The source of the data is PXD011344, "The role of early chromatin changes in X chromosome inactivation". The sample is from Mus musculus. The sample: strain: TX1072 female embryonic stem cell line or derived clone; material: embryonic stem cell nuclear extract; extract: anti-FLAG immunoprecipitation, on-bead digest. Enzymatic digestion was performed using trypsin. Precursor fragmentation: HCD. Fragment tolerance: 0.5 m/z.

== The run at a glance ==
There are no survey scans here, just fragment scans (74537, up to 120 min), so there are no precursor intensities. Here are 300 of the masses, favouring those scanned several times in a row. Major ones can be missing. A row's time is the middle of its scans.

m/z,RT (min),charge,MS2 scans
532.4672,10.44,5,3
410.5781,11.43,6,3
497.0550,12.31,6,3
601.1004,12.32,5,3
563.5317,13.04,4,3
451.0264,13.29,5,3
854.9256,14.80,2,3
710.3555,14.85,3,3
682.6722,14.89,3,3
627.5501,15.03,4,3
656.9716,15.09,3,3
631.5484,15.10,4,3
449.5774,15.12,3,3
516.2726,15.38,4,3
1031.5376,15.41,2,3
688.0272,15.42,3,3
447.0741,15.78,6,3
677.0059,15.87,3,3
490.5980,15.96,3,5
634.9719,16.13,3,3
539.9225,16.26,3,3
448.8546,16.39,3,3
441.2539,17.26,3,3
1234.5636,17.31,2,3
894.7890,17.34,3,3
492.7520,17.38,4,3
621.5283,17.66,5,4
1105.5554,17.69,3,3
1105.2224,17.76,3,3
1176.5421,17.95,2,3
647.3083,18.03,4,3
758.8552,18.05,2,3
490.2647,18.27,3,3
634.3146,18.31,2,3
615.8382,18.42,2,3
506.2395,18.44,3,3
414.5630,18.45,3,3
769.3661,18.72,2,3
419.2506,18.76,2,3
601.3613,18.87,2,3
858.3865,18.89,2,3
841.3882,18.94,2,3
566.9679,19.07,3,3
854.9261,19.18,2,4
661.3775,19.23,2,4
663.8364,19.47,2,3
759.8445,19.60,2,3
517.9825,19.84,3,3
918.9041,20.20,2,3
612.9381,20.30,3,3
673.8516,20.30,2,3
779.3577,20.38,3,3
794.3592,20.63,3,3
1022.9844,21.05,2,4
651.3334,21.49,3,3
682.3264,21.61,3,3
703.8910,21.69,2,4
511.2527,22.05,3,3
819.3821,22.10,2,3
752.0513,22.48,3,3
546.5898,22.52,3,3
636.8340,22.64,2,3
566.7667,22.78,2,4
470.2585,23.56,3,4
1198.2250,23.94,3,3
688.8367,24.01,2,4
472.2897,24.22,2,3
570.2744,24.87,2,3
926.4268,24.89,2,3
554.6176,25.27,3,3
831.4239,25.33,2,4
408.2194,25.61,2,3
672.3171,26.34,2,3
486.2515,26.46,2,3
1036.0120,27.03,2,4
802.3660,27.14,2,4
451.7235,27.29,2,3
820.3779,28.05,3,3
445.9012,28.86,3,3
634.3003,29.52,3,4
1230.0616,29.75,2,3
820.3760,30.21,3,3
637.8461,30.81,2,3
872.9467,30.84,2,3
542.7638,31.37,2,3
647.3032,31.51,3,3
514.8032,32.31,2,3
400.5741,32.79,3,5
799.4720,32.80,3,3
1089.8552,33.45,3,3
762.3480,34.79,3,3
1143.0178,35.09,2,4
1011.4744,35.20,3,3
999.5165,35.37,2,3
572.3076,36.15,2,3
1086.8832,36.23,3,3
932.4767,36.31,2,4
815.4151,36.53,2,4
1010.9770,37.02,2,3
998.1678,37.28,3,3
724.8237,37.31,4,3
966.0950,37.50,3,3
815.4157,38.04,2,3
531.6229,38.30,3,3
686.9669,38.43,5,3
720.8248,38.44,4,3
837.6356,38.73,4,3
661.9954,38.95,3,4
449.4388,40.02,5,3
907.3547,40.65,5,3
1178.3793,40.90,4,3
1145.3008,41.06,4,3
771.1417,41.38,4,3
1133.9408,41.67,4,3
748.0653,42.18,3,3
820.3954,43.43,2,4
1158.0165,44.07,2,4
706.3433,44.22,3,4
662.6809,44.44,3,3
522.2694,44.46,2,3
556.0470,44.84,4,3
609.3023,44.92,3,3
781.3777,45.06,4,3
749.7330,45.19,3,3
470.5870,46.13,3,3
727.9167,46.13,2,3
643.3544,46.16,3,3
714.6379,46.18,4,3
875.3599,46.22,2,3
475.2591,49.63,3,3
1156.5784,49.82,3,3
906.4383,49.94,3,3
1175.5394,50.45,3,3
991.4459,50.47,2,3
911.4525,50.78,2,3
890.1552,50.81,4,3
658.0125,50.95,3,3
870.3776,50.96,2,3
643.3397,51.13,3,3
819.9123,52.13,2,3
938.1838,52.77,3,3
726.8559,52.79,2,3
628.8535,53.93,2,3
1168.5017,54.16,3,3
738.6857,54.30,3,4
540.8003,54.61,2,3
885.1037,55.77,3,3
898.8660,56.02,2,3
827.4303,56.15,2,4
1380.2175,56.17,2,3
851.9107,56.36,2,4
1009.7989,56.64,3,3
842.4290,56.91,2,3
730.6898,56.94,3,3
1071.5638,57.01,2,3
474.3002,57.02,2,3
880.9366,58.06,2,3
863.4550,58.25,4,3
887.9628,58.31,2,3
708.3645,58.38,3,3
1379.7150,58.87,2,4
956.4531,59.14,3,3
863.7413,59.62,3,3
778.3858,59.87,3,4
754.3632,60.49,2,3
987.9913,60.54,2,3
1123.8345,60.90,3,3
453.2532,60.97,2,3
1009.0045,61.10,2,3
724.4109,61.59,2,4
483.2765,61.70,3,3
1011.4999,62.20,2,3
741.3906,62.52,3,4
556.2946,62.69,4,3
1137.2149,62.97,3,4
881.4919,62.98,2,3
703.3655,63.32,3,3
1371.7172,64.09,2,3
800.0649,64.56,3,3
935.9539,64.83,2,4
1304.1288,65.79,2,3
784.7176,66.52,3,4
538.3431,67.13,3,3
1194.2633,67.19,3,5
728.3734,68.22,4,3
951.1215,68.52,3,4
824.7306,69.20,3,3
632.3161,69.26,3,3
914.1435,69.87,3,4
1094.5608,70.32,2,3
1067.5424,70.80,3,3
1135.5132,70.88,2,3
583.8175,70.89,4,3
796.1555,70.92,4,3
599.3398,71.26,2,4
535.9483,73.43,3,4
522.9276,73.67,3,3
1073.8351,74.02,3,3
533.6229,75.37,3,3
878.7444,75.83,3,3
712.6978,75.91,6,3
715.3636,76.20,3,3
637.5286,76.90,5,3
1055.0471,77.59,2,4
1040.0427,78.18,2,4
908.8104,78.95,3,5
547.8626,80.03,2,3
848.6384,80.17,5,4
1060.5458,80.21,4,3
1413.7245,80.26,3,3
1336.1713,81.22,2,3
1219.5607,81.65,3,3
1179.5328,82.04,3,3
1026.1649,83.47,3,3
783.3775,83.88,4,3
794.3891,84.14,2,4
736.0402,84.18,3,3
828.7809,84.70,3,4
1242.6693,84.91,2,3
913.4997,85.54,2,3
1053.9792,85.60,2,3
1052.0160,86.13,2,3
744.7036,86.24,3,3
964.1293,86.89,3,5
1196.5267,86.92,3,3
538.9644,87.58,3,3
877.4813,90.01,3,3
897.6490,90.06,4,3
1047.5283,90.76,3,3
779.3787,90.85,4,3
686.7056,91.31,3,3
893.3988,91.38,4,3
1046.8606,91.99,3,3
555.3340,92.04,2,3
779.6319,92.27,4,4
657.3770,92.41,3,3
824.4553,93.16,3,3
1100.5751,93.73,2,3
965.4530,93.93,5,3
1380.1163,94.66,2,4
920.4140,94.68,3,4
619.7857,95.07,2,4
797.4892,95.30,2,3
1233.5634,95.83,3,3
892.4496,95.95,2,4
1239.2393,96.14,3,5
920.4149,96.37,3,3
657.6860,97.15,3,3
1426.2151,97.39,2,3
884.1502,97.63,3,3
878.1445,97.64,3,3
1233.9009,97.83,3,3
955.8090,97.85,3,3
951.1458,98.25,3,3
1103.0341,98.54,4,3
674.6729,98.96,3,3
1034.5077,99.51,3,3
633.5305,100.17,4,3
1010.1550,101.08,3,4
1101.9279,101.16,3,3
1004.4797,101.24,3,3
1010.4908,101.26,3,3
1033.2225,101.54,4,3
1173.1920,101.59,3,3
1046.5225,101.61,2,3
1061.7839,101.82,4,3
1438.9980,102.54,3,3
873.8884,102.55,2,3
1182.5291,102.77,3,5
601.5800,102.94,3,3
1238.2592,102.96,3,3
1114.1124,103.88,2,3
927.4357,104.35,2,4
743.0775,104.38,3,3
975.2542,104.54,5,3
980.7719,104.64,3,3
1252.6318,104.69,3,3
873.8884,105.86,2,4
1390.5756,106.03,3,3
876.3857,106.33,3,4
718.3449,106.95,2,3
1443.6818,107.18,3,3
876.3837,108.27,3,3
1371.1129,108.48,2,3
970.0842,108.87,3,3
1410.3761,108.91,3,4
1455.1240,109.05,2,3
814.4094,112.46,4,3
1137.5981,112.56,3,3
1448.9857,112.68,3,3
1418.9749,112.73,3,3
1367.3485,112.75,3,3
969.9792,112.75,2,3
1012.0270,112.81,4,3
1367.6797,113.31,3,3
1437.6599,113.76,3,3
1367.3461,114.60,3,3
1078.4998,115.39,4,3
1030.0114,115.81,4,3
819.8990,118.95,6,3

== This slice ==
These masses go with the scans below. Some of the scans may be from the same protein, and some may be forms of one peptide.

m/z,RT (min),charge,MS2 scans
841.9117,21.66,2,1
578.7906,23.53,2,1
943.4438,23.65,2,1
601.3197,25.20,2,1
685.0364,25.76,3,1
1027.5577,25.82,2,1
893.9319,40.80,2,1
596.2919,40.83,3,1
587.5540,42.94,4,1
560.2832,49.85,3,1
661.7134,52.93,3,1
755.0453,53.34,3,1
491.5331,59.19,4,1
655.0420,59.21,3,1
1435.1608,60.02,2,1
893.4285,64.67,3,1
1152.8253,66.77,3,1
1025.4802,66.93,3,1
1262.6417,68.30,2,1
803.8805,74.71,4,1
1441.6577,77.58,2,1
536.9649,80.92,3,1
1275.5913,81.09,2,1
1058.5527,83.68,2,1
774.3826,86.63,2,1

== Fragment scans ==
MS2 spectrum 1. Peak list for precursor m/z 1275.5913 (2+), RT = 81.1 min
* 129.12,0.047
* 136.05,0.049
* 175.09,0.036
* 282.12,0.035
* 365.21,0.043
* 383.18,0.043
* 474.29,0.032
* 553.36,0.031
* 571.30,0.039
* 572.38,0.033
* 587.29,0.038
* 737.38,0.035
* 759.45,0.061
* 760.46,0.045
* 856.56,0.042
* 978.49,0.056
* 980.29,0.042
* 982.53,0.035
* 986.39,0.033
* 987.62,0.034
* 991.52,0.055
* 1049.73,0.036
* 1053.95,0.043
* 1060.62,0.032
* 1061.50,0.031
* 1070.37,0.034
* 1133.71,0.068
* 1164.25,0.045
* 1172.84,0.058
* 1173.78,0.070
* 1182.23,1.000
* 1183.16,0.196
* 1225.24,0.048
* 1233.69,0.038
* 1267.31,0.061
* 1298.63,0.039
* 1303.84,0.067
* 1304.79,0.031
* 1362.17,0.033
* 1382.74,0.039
What each peak is: y1 = 175.09 | y4 = 474.29 | y5 = 587.29 | y7 = 759.45 | y9 = 986.39 | y10 = 1133.71 | y23++ = 1225.24 | b4 = 383.18 | b6 = 571.30 | b4-H2O = 365.21 | b6-H2O = 553.36 | b8-H2O = 737.38
Interpretation: TSPPSTPSSPDDTFFNLGDLQNGR [fairly high]

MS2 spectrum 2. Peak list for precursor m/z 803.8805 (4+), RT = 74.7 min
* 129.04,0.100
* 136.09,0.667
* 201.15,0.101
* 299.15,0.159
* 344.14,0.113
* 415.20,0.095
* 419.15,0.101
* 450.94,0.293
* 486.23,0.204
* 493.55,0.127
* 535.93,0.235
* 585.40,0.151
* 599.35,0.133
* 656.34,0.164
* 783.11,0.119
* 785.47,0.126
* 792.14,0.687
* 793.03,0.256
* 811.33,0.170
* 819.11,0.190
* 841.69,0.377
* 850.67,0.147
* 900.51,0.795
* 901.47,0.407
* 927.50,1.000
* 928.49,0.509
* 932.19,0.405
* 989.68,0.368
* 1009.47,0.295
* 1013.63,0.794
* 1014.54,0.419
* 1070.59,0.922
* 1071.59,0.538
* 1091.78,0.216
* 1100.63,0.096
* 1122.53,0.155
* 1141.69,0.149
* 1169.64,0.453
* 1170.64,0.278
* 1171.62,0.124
What each peak is: y5 = 419.15 | y9 = 927.50 | y15++ = 792.14 | y20++ = 1100.63 | b2 = 201.15 | b5 = 585.40 | b6 = 656.34 | b7 = 785.47 | b8 = 900.51 | b8++ = 450.94 | b9 = 1013.63 | b10 = 1070.59 | b10++ = 535.93 | b11 = 1169.64 | y4-H2O = 344.14 | y10-NH3 = 1009.47 | y15-H2O++ = 783.11 | y20-H2O++ = 1091.78 | a11 = 1141.69 | b24+++ or y17-H2O++ = 932.19 | immonium Y = 136.09 | b8 iso1 = 901.47 | y9 iso1 = 928.49 | b9 iso1 = 1014.54 | b10 iso1 = 1071.59 | b11 iso1 = 1170.64
Interpretation: ISRVEAEDLGVYYC(+31.99)FQGSHVPYTFGGGTK [very low]

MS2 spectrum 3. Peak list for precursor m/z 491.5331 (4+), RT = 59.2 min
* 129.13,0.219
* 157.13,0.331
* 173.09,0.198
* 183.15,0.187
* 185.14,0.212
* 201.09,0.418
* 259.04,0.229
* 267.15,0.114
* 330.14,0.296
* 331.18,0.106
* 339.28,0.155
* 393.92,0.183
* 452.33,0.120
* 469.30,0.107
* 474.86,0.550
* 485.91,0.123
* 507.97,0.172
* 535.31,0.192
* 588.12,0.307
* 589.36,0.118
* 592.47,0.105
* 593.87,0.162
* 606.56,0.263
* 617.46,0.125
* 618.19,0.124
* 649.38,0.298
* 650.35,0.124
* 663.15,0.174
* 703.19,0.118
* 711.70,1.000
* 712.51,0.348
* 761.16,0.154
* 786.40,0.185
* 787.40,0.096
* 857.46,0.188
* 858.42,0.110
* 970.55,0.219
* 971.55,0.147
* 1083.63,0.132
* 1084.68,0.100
What each peak is: y3 = 331.18 | y5 = 535.31 | y6 = 649.38 | y7 = 786.40 | y7++ = 393.92 | y8 = 857.46 | y9 = 970.55 | y9++ = 485.91 | y10 = 1083.63 | y11++ = 606.56 | y12++ = 663.15 | y13++ = 711.70 | y13+++ = 474.86 | y14++ = 761.16 | y14+++ = 507.97 | y16+++ = 593.87 | y17+++ = 617.46 | b2 = 185.14 | a2 or y1-H2O = 157.13 | y6 iso1 = 650.35 | y7 iso1 = 787.40 | y8 iso1 = 858.42 | y9 iso1 = 971.55 | y10 iso1 = 1084.68
Interpretation: LAEEVPLKILAHNGFVGR [high]

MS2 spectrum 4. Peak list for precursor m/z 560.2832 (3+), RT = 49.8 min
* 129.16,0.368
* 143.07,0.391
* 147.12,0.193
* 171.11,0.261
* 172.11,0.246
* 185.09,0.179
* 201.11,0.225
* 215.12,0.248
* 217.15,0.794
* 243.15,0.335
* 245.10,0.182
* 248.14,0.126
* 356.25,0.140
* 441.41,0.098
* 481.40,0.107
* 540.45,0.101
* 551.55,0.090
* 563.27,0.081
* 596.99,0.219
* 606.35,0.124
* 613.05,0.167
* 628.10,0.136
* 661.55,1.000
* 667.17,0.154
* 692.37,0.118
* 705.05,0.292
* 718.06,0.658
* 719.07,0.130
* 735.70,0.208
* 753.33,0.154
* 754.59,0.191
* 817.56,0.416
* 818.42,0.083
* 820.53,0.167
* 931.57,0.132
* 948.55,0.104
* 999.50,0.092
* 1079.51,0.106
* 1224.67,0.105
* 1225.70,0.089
What each peak is: y1 = 147.12 | y2 = 248.14 | y5 = 563.27 | y6 = 692.37 | y7 = 820.53 | y8 = 948.55 | y9 = 1079.51 | y9++ = 540.45 | y10++ = 596.99 | y11++ = 661.55 | y11+++ = 441.41 | y12++ = 718.06 | b2 = 245.10 | y1-H2O = 129.16 | a2 = 217.15
Interpretation: MILEIMQKEADETK [high]

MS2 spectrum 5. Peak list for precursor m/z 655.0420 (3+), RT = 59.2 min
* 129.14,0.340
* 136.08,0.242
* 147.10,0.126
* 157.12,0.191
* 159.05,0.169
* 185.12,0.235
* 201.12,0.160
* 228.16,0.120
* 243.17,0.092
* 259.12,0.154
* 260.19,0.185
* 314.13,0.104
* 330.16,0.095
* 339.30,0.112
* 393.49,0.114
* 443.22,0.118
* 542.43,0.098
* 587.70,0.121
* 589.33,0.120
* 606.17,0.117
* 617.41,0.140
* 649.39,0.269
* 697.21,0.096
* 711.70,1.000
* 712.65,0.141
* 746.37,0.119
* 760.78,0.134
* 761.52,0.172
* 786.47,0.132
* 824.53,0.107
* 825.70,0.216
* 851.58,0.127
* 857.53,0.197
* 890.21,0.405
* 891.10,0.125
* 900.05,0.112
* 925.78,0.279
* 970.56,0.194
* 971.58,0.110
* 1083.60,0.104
The same neutral mass as scan 3, in a different charge state and at about the same time. Shared peaks include scan 3's b2, y6, y7, y8, y9, y10, y13++ and y17+++.
What each peak is: y6 = 649.39 | y7 = 786.47 | y8 = 857.53 | y9 = 970.56 | y10 = 1083.60 | y13++ = 711.70 | y15++ = 825.70 | y16++ = 890.21 | y17++ = 925.78 | y17+++ = 617.41 | b2 = 185.12 | b3 = 314.13 | b4 = 443.22 | b11++ = 589.33 | y1-H2O or a2 = 157.12 | y10++ or b5 = 542.43 | y9 iso1 = 971.58
Interpretation: LAEEVPLKILAHNGFVGR [high]

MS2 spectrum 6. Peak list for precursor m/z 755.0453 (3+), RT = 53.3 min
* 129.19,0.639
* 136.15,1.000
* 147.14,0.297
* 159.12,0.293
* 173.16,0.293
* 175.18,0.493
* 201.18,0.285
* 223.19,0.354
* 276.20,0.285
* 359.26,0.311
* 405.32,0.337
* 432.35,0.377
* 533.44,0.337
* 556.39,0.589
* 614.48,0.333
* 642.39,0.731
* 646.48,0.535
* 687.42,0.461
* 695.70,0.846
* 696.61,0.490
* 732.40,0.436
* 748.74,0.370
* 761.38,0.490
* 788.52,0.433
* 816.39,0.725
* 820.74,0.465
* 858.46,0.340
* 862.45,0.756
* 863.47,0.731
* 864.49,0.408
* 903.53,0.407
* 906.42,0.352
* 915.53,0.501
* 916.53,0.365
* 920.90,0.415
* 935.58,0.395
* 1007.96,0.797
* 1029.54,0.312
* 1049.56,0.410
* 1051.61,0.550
What each peak is: y1 = 147.14 | y4 = 432.35 | y7 = 788.52 | y8 = 935.58 | y9 = 1049.56 | b5 = 556.39 | b6 = 687.42 | b7 = 816.39 | b8 = 915.53 | b9 = 1029.54 | y2-NH3 = 201.18 | a1 or y1-H2O = 129.19
Interpretation: RGDQVMEVNGQNFENITLAK [high]

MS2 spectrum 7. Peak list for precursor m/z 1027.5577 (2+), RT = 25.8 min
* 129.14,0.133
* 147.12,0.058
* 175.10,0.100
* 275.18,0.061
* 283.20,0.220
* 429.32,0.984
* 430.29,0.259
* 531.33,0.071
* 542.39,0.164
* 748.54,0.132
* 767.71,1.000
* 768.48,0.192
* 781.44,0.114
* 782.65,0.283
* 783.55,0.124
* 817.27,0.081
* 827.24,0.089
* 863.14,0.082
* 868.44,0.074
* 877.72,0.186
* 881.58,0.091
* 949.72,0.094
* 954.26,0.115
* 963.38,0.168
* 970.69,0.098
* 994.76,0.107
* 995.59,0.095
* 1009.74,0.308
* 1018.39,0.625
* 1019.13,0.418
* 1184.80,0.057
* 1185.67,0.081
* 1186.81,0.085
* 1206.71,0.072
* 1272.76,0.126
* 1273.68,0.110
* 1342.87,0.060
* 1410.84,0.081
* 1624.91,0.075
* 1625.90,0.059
What each peak is: y1 = 147.12 | y2 = 275.18 | y4 = 429.32 | y5 = 542.39 | y12 = 1272.76 | y15++ = 827.24 | y16++ = 877.72 | y18++ = 970.69 | b7 = 781.44 | b15 = 1624.91 | b18++ = 954.26 | y1-H2O = 129.14 | b3-NH3 = 283.20 | y11 or b11 = 1185.67 | prec-H2O++ = 1018.39 | y4 iso1 = 430.29 | y12 iso1 = 1273.68 | b15 iso1 = 1625.90
Interpretation: ISVTNEHSESTLNVLPGKK at M+1 [fairly high]

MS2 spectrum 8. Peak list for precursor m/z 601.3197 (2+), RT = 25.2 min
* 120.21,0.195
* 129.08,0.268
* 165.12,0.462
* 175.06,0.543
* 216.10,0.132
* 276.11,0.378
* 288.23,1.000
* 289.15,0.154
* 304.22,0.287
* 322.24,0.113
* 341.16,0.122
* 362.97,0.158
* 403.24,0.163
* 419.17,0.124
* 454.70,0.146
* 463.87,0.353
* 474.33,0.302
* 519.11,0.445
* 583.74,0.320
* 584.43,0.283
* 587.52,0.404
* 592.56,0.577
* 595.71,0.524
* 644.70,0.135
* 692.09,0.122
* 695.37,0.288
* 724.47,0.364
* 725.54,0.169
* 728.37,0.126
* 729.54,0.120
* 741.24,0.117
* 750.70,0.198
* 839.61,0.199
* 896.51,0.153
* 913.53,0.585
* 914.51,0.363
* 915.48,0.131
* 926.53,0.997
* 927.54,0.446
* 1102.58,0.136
What each peak is: y1 = 175.06 | y2 = 288.23 | y4 = 474.33 | y5 = 587.52 | y6 = 724.47 | y6++ = 362.97 | y7 = 839.61 | y8 = 926.53 | y8++ = 463.87 | b2 = 276.11 | b6 = 728.37 | b8-H2O = 896.51 | prec-H2O++ = 592.56 | y6 iso1 = 725.54 | y8 iso1 = 927.54
Interpretation: FQSDHLSVLR [high]

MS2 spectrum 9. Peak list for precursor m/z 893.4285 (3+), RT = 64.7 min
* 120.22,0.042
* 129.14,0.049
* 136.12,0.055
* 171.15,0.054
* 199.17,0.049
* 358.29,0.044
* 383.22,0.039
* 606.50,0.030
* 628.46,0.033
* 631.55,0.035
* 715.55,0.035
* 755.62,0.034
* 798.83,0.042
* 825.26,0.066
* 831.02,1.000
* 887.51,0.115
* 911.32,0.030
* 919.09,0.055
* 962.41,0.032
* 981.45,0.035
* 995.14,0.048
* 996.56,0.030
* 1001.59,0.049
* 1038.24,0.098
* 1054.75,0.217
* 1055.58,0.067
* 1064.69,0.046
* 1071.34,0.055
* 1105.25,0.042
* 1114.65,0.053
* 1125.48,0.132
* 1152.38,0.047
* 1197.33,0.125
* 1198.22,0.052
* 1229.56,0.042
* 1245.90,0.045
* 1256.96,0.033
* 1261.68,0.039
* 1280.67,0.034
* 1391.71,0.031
Against scan 1, the neutral mass is about 128.10 Da heavier. Shared peaks include that scan's b4. Moved by the same mass: that scan's y5 to 715.55 (y6 here), y7 to 887.51 (y8 here), y9 to 1114.65 (y10 here), y10 to 1261.68 (y11 here).
What each peak is: y6 = 715.55 | y6++ = 358.29 | y8 = 887.51 | y10 = 1114.65 | y11 = 1261.68 | y11++ = 631.55 | y16++ = 919.09 | y17++ = 962.41 | y19++ = 1054.75 | y20++ = 1105.25 | y22++ = 1197.33 | y23++ = 1245.90 | b4 = 383.22 | y1-H2O = 129.14 | y12-NH3 = 1391.71 | b2-H2O = 171.15 | y23+++ or b16-H2O++ = 831.02 | immonium F = 120.22
Interpretation: TSPPSTPSSPDDTFFNLGDLQNGRK [fairly high]

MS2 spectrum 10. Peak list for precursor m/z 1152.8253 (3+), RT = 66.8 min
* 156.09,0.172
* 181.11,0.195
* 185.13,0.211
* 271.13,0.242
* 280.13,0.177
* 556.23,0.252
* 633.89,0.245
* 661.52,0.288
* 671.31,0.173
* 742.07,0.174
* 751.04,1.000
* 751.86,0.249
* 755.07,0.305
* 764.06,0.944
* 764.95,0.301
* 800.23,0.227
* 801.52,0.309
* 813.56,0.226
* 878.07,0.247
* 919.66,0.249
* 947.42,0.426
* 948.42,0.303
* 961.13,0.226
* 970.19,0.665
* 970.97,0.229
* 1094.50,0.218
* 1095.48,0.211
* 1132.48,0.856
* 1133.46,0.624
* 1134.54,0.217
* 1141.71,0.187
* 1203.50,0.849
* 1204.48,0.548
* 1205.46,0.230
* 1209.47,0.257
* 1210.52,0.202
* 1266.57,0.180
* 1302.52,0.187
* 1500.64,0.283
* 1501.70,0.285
What each peak is: y1 = 156.09 | y2 = 271.13 | y5 = 556.23 | y6 = 671.31 | y7 = 800.23 | y8 = 947.42 | y10 = 1132.48 | y11 = 1203.50 | y12 = 1302.52 | y14 = 1500.64 | y14++ = 751.04 | y15++ = 801.52 | b9 = 1094.50 | b10 = 1209.47 | b11 = 1266.57 | b11++ = 633.89 | b13++ = 764.06 | b14++ = 813.56 | b15++ = 878.07 | b16-H2O++ = 919.66 | y8 iso1 = 948.42 | y10 iso1 = 1133.46 | y11 iso1 = 1204.48 | b10 iso1 = 1210.52 | y14 iso1 = 1501.70
Interpretation: TEDSVRNYEDGMEVETTPTVAGQFEDADVDH [high]

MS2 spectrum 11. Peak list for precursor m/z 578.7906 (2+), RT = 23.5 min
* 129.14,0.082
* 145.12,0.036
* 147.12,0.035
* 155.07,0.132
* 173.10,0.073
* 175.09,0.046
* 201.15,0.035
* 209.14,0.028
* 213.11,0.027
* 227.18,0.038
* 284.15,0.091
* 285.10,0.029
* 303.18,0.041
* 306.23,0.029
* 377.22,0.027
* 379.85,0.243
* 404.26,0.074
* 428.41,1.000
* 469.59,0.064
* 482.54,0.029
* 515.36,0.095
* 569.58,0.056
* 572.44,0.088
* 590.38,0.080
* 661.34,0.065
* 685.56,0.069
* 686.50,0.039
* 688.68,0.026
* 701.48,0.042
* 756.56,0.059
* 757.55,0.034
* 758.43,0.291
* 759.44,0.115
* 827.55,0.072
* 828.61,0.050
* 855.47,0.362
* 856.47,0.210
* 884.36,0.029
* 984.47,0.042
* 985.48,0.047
What each peak is: y1 = 175.09 | y3 = 303.18 | y4 = 404.26 | y5 = 590.38 | y6 = 661.34 | y7 = 758.43 | y7++ = 379.85 | y8 = 855.47 | y8++ = 428.41 | y9 = 984.47 | b2 = 173.10 | b2-H2O = 155.07 | b3-H2O = 284.15 | a2 = 145.12 | y7 iso1 = 759.44 | y8 iso1 = 856.47
Interpretation: ATEPPAWTGAR [high]

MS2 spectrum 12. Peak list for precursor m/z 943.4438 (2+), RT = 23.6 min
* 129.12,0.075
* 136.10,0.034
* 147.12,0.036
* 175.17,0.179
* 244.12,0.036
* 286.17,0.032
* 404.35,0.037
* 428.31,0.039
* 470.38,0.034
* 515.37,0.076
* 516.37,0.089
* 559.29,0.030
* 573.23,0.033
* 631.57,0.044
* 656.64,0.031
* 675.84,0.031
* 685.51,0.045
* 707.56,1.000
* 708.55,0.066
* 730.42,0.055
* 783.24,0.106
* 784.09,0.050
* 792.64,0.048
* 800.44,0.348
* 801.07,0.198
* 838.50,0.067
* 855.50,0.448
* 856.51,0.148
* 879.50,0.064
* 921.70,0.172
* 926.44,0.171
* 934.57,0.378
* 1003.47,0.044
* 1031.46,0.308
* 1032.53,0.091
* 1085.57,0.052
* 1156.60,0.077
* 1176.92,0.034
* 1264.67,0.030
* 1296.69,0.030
Against scan 11, the neutral mass is about 729.31 Da heavier. The peaks in common include that scan's y1, y4 and y8.
What each peak is: y1 = 175.17 | y4 = 404.35 | y8 = 855.50 | y10 = 1085.57 | y11 = 1156.60 | y13++ = 707.56 | y15++ = 800.44 | b8 = 730.42 | b11 = 1031.46 | b11++ = 516.37 | b14 = 1296.69 | y3-NH3 = 286.17 | y5-NH3 = 573.23 | y8-NH3 = 838.50 | a11 = 1003.47 | b9-H2O or b16-H2O++ = 783.24 | prec-H2O++ = 934.57 | y8 iso1 = 856.51 | b11 iso1 = 1032.53
Interpretation: GGGDADTRATEPPAWTGAR [high]

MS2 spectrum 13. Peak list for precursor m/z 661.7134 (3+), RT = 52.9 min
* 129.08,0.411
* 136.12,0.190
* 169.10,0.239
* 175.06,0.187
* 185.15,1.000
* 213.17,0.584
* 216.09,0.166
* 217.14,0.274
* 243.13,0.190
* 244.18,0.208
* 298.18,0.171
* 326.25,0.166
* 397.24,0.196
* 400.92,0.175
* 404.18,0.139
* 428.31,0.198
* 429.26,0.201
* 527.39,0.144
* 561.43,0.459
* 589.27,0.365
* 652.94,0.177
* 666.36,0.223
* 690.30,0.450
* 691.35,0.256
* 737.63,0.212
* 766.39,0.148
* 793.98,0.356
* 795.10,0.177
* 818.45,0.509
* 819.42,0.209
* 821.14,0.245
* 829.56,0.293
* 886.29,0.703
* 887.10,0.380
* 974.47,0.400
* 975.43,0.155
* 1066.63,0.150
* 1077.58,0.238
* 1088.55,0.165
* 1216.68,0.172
What each peak is: y1 = 175.06 | y3 = 404.18 | y5 = 589.27 | y6 = 690.30 | y7 = 818.45 | y9 = 974.47 | y11 = 1216.68 | y13++ = 737.63 | y14++ = 793.98 | y15++ = 829.56 | y16++ = 886.29 | b2 = 213.17 | b3 = 326.25 | b4 = 397.24 | b10 = 1066.63 | a2 = 185.15 | a3 = 298.18 | y6 iso1 = 691.35 | y7 iso1 = 819.42 | y9 iso1 = 975.43
Interpretation: VILALEKELGVQTGQTQR [high]

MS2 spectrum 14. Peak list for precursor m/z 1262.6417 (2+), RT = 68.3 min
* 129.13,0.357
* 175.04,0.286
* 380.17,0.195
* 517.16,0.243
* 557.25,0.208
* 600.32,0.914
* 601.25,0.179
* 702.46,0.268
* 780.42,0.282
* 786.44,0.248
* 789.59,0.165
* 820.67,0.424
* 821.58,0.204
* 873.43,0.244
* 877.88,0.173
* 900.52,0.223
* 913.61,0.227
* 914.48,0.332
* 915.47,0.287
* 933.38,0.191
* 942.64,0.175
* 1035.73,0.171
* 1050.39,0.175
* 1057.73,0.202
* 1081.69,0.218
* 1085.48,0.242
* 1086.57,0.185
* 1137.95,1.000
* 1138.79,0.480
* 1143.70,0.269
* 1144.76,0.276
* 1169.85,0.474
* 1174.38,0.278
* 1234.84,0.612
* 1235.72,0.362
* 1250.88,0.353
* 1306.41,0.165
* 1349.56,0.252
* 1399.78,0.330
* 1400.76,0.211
What each peak is: y1 = 175.04 | y6 = 600.32 | y7 = 786.44 | y8 = 873.43 | y10 = 1057.73 | y11 = 1144.76 | y14 = 1399.78 | b6 = 557.25 | b9 = 900.52 | y6 iso1 = 601.25 | y14 iso1 = 1400.76
Interpretation: IVSAGEQQSPQPASSALSWPITGGR [fairly high]

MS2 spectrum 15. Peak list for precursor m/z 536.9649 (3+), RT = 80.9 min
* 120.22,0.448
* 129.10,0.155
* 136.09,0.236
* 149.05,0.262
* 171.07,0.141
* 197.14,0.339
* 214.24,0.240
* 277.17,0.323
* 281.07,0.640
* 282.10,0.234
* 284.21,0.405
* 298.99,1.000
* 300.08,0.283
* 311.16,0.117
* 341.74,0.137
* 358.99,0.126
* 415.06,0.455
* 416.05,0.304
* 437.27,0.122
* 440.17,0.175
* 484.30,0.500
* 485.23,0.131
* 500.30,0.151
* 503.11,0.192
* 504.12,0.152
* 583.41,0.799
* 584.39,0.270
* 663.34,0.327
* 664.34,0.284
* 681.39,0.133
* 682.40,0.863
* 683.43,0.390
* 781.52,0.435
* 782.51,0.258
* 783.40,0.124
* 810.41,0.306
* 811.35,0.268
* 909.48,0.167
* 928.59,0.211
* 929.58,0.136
What each peak is: y2 = 284.21 | y4 = 484.30 | y5 = 583.41 | y6 = 682.40 | y6++ = 341.74 | y7 = 781.52 | y8 = 928.59 | b5 = 681.39 | b6++ = 415.06 | y1-H2O = 129.10 | b4-H2O = 500.30 | b6-H2O = 810.41 | b7-H2O = 909.48 | a2 = 214.24 | b11++ or b5-H2O = 663.34 | immonium F = 120.22 | immonium Y = 136.09 | y4 iso1 = 485.23 | y5 iso1 = 584.39 | y6 iso1 = 683.43 | y7 iso1 = 782.51 | y8 iso1 = 929.58
Interpretation: QLFEYFVVVSLHK [high]

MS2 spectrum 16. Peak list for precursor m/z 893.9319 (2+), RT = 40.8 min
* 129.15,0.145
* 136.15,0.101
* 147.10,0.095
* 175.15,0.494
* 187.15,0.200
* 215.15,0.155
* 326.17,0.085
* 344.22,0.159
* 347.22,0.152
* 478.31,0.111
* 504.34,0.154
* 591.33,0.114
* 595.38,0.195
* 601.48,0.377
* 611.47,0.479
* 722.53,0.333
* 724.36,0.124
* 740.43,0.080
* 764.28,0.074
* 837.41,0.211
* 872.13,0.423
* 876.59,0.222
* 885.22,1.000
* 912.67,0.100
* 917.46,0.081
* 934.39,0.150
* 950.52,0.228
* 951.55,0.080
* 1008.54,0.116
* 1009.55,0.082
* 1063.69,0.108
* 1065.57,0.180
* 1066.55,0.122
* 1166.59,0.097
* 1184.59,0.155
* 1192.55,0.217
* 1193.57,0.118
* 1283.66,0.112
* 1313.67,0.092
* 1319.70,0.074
What each peak is: y1 = 175.15 | y4 = 595.38 | y5 = 724.36 | y8 = 1065.57 | y9++ = 611.47 | b6 = 722.53 | b9 = 1063.69 | b10 = 1192.55 | y10-NH3 = 1319.70 | y6 or b7 = 837.41 | y7 or b8 = 950.52 | prec-H2O++ = 885.22 | y8 iso1 = 1066.55 | b10 iso1 = 1193.57
Interpretation: YSSLDRDLIEYQER [high]

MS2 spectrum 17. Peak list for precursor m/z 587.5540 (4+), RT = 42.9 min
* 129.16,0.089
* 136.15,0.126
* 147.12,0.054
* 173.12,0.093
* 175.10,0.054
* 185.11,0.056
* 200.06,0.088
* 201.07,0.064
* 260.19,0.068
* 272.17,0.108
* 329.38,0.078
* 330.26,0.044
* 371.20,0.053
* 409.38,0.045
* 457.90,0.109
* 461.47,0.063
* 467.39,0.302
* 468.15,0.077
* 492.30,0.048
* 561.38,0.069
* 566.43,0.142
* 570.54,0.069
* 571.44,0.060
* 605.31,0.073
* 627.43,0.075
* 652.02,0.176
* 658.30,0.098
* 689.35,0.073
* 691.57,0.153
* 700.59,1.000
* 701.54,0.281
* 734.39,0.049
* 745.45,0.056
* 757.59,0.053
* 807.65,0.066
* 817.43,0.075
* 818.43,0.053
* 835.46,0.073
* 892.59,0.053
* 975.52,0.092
What each peak is: y1 = 147.12 | y2 = 260.19 | y8 = 892.59 | y12++ = 652.02 | y13++ = 700.59 | y13+++ = 467.39 | y15++ = 807.65 | b2 = 200.06 | b4 = 492.30 | b5 = 605.31 | b6 = 734.39 | b7 = 835.46 | y1-H2O = 129.16 | y13-H2O++ = 691.57 | b7-H2O = 817.43 | immonium Y = 136.15
Interpretation: AQEYLETLPSGEHSGVNKFLK [high]

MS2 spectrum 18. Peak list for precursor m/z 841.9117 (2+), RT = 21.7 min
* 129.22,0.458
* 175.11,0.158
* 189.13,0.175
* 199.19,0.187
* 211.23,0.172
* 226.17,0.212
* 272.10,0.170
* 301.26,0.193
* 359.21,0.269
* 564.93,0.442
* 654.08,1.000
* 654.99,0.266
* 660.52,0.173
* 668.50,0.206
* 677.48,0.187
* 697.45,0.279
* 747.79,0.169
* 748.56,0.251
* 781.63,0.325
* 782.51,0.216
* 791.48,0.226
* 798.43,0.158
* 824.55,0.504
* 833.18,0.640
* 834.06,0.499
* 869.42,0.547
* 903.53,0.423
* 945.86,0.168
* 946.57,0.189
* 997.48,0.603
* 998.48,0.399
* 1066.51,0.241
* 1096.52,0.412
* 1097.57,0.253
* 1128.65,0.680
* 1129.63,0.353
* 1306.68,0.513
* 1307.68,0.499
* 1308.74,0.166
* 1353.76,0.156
What each peak is: y7 = 869.42 | y8 = 997.48 | y9 = 1096.52 | y11 = 1306.68 | y11++ = 654.08 | y12++ = 697.45 | y13++ = 747.79 | y14++ = 791.48 | b2 = 189.13 | b14++ = 781.63 | b3-H2O = 272.10 | b4-H2O = 359.21 | b7-H2O = 668.50 | prec-H2O++ = 833.18 | y8 iso1 = 998.48 | y9 iso1 = 1097.57 | y11 iso1 = 1307.68
Interpretation: TSTSPIVKSFNRNEC [high]

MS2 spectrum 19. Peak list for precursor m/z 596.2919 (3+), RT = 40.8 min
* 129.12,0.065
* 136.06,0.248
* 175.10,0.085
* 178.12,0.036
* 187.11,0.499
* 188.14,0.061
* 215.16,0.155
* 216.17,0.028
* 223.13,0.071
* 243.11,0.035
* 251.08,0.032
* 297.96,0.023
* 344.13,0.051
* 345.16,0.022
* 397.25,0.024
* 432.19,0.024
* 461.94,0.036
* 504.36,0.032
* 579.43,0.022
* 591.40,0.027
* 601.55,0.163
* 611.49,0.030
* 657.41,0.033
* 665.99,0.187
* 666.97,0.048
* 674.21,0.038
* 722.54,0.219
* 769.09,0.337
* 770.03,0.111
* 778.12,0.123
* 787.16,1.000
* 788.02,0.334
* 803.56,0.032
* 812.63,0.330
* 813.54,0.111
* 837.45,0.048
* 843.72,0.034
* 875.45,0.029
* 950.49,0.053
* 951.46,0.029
Same neutral mass as scan 16, in a different charge state and at about the same time. The peaks in common include that scan's b6, y1 and y9++.
What each peak is: y1 = 175.10 | y3 = 432.19 | y9++ = 611.49 | y12++ = 769.09 | y13++ = 812.63 | b2 = 251.08 | b6 = 722.54 | y13-H2O++ = 803.56 | a2 = 223.13 | immonium Y = 136.06
Interpretation: YSSLDRDLIEYQER [high]

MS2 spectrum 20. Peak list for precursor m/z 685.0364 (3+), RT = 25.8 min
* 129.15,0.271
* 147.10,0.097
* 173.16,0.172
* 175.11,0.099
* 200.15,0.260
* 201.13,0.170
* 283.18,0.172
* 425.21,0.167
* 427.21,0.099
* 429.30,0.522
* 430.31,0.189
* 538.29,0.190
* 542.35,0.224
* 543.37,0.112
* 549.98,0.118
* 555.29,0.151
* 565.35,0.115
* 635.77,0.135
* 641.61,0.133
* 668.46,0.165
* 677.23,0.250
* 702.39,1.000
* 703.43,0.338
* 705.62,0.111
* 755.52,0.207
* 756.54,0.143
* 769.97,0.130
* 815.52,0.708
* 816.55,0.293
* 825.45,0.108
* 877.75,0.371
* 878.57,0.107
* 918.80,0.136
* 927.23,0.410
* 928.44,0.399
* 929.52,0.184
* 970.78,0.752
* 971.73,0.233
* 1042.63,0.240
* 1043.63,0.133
What each peak is: y1 = 147.10 | y4 = 429.30 | y5 = 542.35 | y7 = 755.52 | y12+++ = 425.21 | y13++ = 705.62 | y14++ = 769.97 | y16++ = 877.75 | y17++ = 927.23 | y18++ = 970.78 | y1-H2O = 129.15 | a2 = 173.16 | y4 iso1 = 430.31
Interpretation: ISVTNEHSESTLNVLPGKK [high]

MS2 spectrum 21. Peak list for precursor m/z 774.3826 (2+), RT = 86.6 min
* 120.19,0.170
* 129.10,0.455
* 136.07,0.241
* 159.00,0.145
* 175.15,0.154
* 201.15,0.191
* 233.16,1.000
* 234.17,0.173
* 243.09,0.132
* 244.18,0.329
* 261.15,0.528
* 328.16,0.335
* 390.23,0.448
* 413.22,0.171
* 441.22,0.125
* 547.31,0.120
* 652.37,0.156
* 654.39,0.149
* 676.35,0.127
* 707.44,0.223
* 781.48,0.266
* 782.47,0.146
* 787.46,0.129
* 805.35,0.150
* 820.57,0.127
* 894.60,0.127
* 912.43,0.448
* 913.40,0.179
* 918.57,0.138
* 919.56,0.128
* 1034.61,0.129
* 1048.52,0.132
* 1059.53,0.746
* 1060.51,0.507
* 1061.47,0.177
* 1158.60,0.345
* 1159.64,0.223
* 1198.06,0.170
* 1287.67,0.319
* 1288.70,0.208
What each peak is: y1 = 175.15 | y5 = 652.37 | y6 = 781.48 | y7 = 912.43 | y8 = 1059.53 | y9 = 1158.60 | y10 = 1287.67 | b2 = 261.15 | b3 = 390.23 | b2-H2O = 243.09 | a2 = 233.16 | y6 iso1 = 782.47 | y7 iso1 = 913.40 | y8 iso1 = 1060.51 | y9 iso1 = 1159.64 | y10 iso1 = 1288.70
Interpretation: FLEVFMETQTFR [high]

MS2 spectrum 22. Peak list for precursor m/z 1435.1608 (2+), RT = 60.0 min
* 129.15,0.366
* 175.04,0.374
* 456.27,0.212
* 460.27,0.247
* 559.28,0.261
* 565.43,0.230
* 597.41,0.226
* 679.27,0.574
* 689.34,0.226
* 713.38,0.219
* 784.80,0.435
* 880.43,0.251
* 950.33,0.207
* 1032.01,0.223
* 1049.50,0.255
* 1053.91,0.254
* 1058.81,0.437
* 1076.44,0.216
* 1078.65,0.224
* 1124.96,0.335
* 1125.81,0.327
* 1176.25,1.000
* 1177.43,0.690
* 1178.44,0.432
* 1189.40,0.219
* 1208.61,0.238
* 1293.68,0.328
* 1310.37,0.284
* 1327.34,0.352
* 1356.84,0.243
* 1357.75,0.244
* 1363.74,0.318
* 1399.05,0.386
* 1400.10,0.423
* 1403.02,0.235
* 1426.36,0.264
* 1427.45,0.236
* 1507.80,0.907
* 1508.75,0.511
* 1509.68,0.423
What each peak is: y4 = 460.27 | y6 = 689.34 | y12 = 1293.68 | y25++ = 1399.05 | b6 = 597.41 | y1-H2O = 129.15
Interpretation: AVIKNADMSEEMQQDSVECATQALEK at M+1 [low]; else AVIKN(+0.98)ADMSEEMQQDSVECATQALEK [very low]
The 1 Da shift has two readings: isotope or deamidation.

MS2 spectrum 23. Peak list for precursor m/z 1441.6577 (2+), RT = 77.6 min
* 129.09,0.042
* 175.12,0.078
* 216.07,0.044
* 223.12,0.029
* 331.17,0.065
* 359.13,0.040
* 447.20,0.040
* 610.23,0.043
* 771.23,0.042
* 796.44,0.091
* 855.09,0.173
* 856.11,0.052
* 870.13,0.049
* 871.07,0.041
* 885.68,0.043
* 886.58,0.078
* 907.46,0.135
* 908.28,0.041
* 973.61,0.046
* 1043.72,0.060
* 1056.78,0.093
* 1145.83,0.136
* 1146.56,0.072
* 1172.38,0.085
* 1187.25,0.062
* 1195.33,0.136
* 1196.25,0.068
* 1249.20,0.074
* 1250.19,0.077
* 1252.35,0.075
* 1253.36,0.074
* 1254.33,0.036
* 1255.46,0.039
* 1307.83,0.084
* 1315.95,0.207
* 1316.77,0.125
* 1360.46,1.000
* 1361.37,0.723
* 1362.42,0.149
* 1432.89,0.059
What each peak is: y4 = 447.20 | y5 = 610.23 | y6 = 796.44 | y18++ = 1056.78 | y21++ = 1252.35 | b6 = 771.23 | y1-H2O = 129.09 | y3-NH3 = 359.13 | y22-H2O++ = 1307.83 | b10-NH3 = 1195.33 | a2 = 223.12 | prec-H2O++ = 1432.89 | b10-NH3 iso1 = 1196.25
Interpretation: SYEFEDLLQSSSENSRVDWYAQTK [fairly high]

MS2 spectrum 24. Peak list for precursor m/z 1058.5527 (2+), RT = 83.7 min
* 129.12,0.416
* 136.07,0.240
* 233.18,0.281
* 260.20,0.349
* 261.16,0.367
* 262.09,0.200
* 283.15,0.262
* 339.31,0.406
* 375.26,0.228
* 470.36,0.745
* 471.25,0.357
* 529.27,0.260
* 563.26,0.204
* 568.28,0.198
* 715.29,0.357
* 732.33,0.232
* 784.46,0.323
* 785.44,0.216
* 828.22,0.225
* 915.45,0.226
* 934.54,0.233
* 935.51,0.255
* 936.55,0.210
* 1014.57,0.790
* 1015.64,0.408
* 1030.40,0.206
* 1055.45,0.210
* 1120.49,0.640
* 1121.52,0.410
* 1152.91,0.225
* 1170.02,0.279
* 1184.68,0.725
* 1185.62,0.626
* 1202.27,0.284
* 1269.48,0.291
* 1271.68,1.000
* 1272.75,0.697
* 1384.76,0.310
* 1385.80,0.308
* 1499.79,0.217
What each peak is: y2 = 260.20 | y4 = 470.36 | y7 = 784.46 | y9 = 1014.57 | y11 = 1184.68 | y12 = 1271.68 | y13 = 1384.76 | y14 = 1499.79 | b2 = 261.16 | b3 = 375.26 | b7 = 732.33 | b5-NH3 = 529.27 | b7-NH3 = 715.29 | b9-NH3 = 915.45 | a2 = 233.18 | y9 iso1 = 1015.64 | y11 iso1 = 1185.62 | y12 iso1 = 1272.75 | y13 iso1 = 1385.80
Interpretation: IFNNGADLSGITEENAPLKL [high]

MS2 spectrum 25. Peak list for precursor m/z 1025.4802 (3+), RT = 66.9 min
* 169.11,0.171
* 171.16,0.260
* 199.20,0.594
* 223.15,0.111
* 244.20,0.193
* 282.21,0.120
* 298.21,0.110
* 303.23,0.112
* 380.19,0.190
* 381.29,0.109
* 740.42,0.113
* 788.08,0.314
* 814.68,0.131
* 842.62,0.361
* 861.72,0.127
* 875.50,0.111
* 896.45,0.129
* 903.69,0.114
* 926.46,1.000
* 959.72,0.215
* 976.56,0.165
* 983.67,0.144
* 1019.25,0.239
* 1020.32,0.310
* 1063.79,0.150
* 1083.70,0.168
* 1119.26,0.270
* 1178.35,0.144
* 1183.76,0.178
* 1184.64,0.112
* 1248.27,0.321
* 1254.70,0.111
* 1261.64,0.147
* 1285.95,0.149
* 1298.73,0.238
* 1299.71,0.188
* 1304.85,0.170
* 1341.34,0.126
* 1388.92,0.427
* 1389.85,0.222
What each peak is: none made
Interpretation: no confident match

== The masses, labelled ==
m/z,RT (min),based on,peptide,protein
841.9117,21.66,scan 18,TSTSPIVKSFNRNEC,IgE L chain kappa (A0A0D5ZY64)
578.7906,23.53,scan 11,ATEPPAWTGAR,Pgam5
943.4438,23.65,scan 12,GGGDADTRATEPPAWTGAR,Pgam5
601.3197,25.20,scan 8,FQSDHLSVLR,Dennd2a
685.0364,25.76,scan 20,ISVTNEHSESTLNVLPGKK,Pi4ka
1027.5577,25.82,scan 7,ISVTNEHSESTLNVLPGKK at M+1,Pi4ka
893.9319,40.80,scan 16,YSSLDRDLIEYQER,Dennd2a
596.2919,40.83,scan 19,YSSLDRDLIEYQER,Dennd2a
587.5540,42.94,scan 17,AQEYLETLPSGEHSGVNKFLK,Dennd2a
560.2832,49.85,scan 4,MILEIMQKEADETK,Igf2bp2
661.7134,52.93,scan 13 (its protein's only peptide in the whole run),VILALEKELGVQTGQTQR,Jakmip1 (rests on one peptide)
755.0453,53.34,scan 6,RGDQVMEVNGQNFENITLAK,Rapgef6
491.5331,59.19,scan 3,LAEEVPLKILAHNGFVGR,Igf2bp2
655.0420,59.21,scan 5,LAEEVPLKILAHNGFVGR,Igf2bp2
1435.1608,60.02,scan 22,AVIKNADMSEEMQQDSVECATQALEK at M+1 (uncertain),"Dynll1, if the peptide is right"
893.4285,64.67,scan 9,TSPPSTPSSPDDTFFNLGDLQNGRK,Dennd2a
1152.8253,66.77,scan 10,TEDSVRNYEDGMEVETTPTVAGQFEDADVDH,Clns1a
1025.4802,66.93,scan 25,unlabelled,-
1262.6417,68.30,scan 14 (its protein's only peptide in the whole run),IVSAGEQQSPQPASSALSWPITGGR,Llgl1 (rests on one peptide)
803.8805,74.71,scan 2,ISRVEAEDLGVYYC(+31.99)FQGSHVPYTFGGGTK (only a guess),"a variant or close relative of IgE L chain kappa (A0A0D5ZY64), if the peptide is right"
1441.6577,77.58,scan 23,SYEFEDLLQSSSENSRVDWYAQTK,Dennd2a
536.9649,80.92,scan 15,QLFEYFVVVSLHK,Dennd2a
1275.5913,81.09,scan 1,TSPPSTPSSPDDTFFNLGDLQNGR,Dennd2a
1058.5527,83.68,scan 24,IFNNGADLSGITEENAPLKL,Serpina1c (or a close relative)
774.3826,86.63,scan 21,FLEVFMETQTFR,Dennd2a

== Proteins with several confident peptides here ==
- Scans 1, 8, 9, 15, 16, 17, 19, 21 and 23: 8 peptides of DENN domain-containing protein 2A (Dennd2a, Q8C4S8). These scans cover residues 154-163, 327-350, 445-469, 542-568, 936-947 and 968-988 of its 1000 residues.
- Scans 3, 4 and 5: 2 peptides of Insulin-like growth factor 2 mRNA-binding protein 2 (Igf2bp2, Q5SF07). These scans cover residues 250-281 of its 592 residues.
- Scans 11 and 12: 2 peptides of Serine/threonine-protein phosphatase PGAM5, mitochondrial (Pgam5, Q8BX10). These scans cover residues 33-51 of its 288 residues.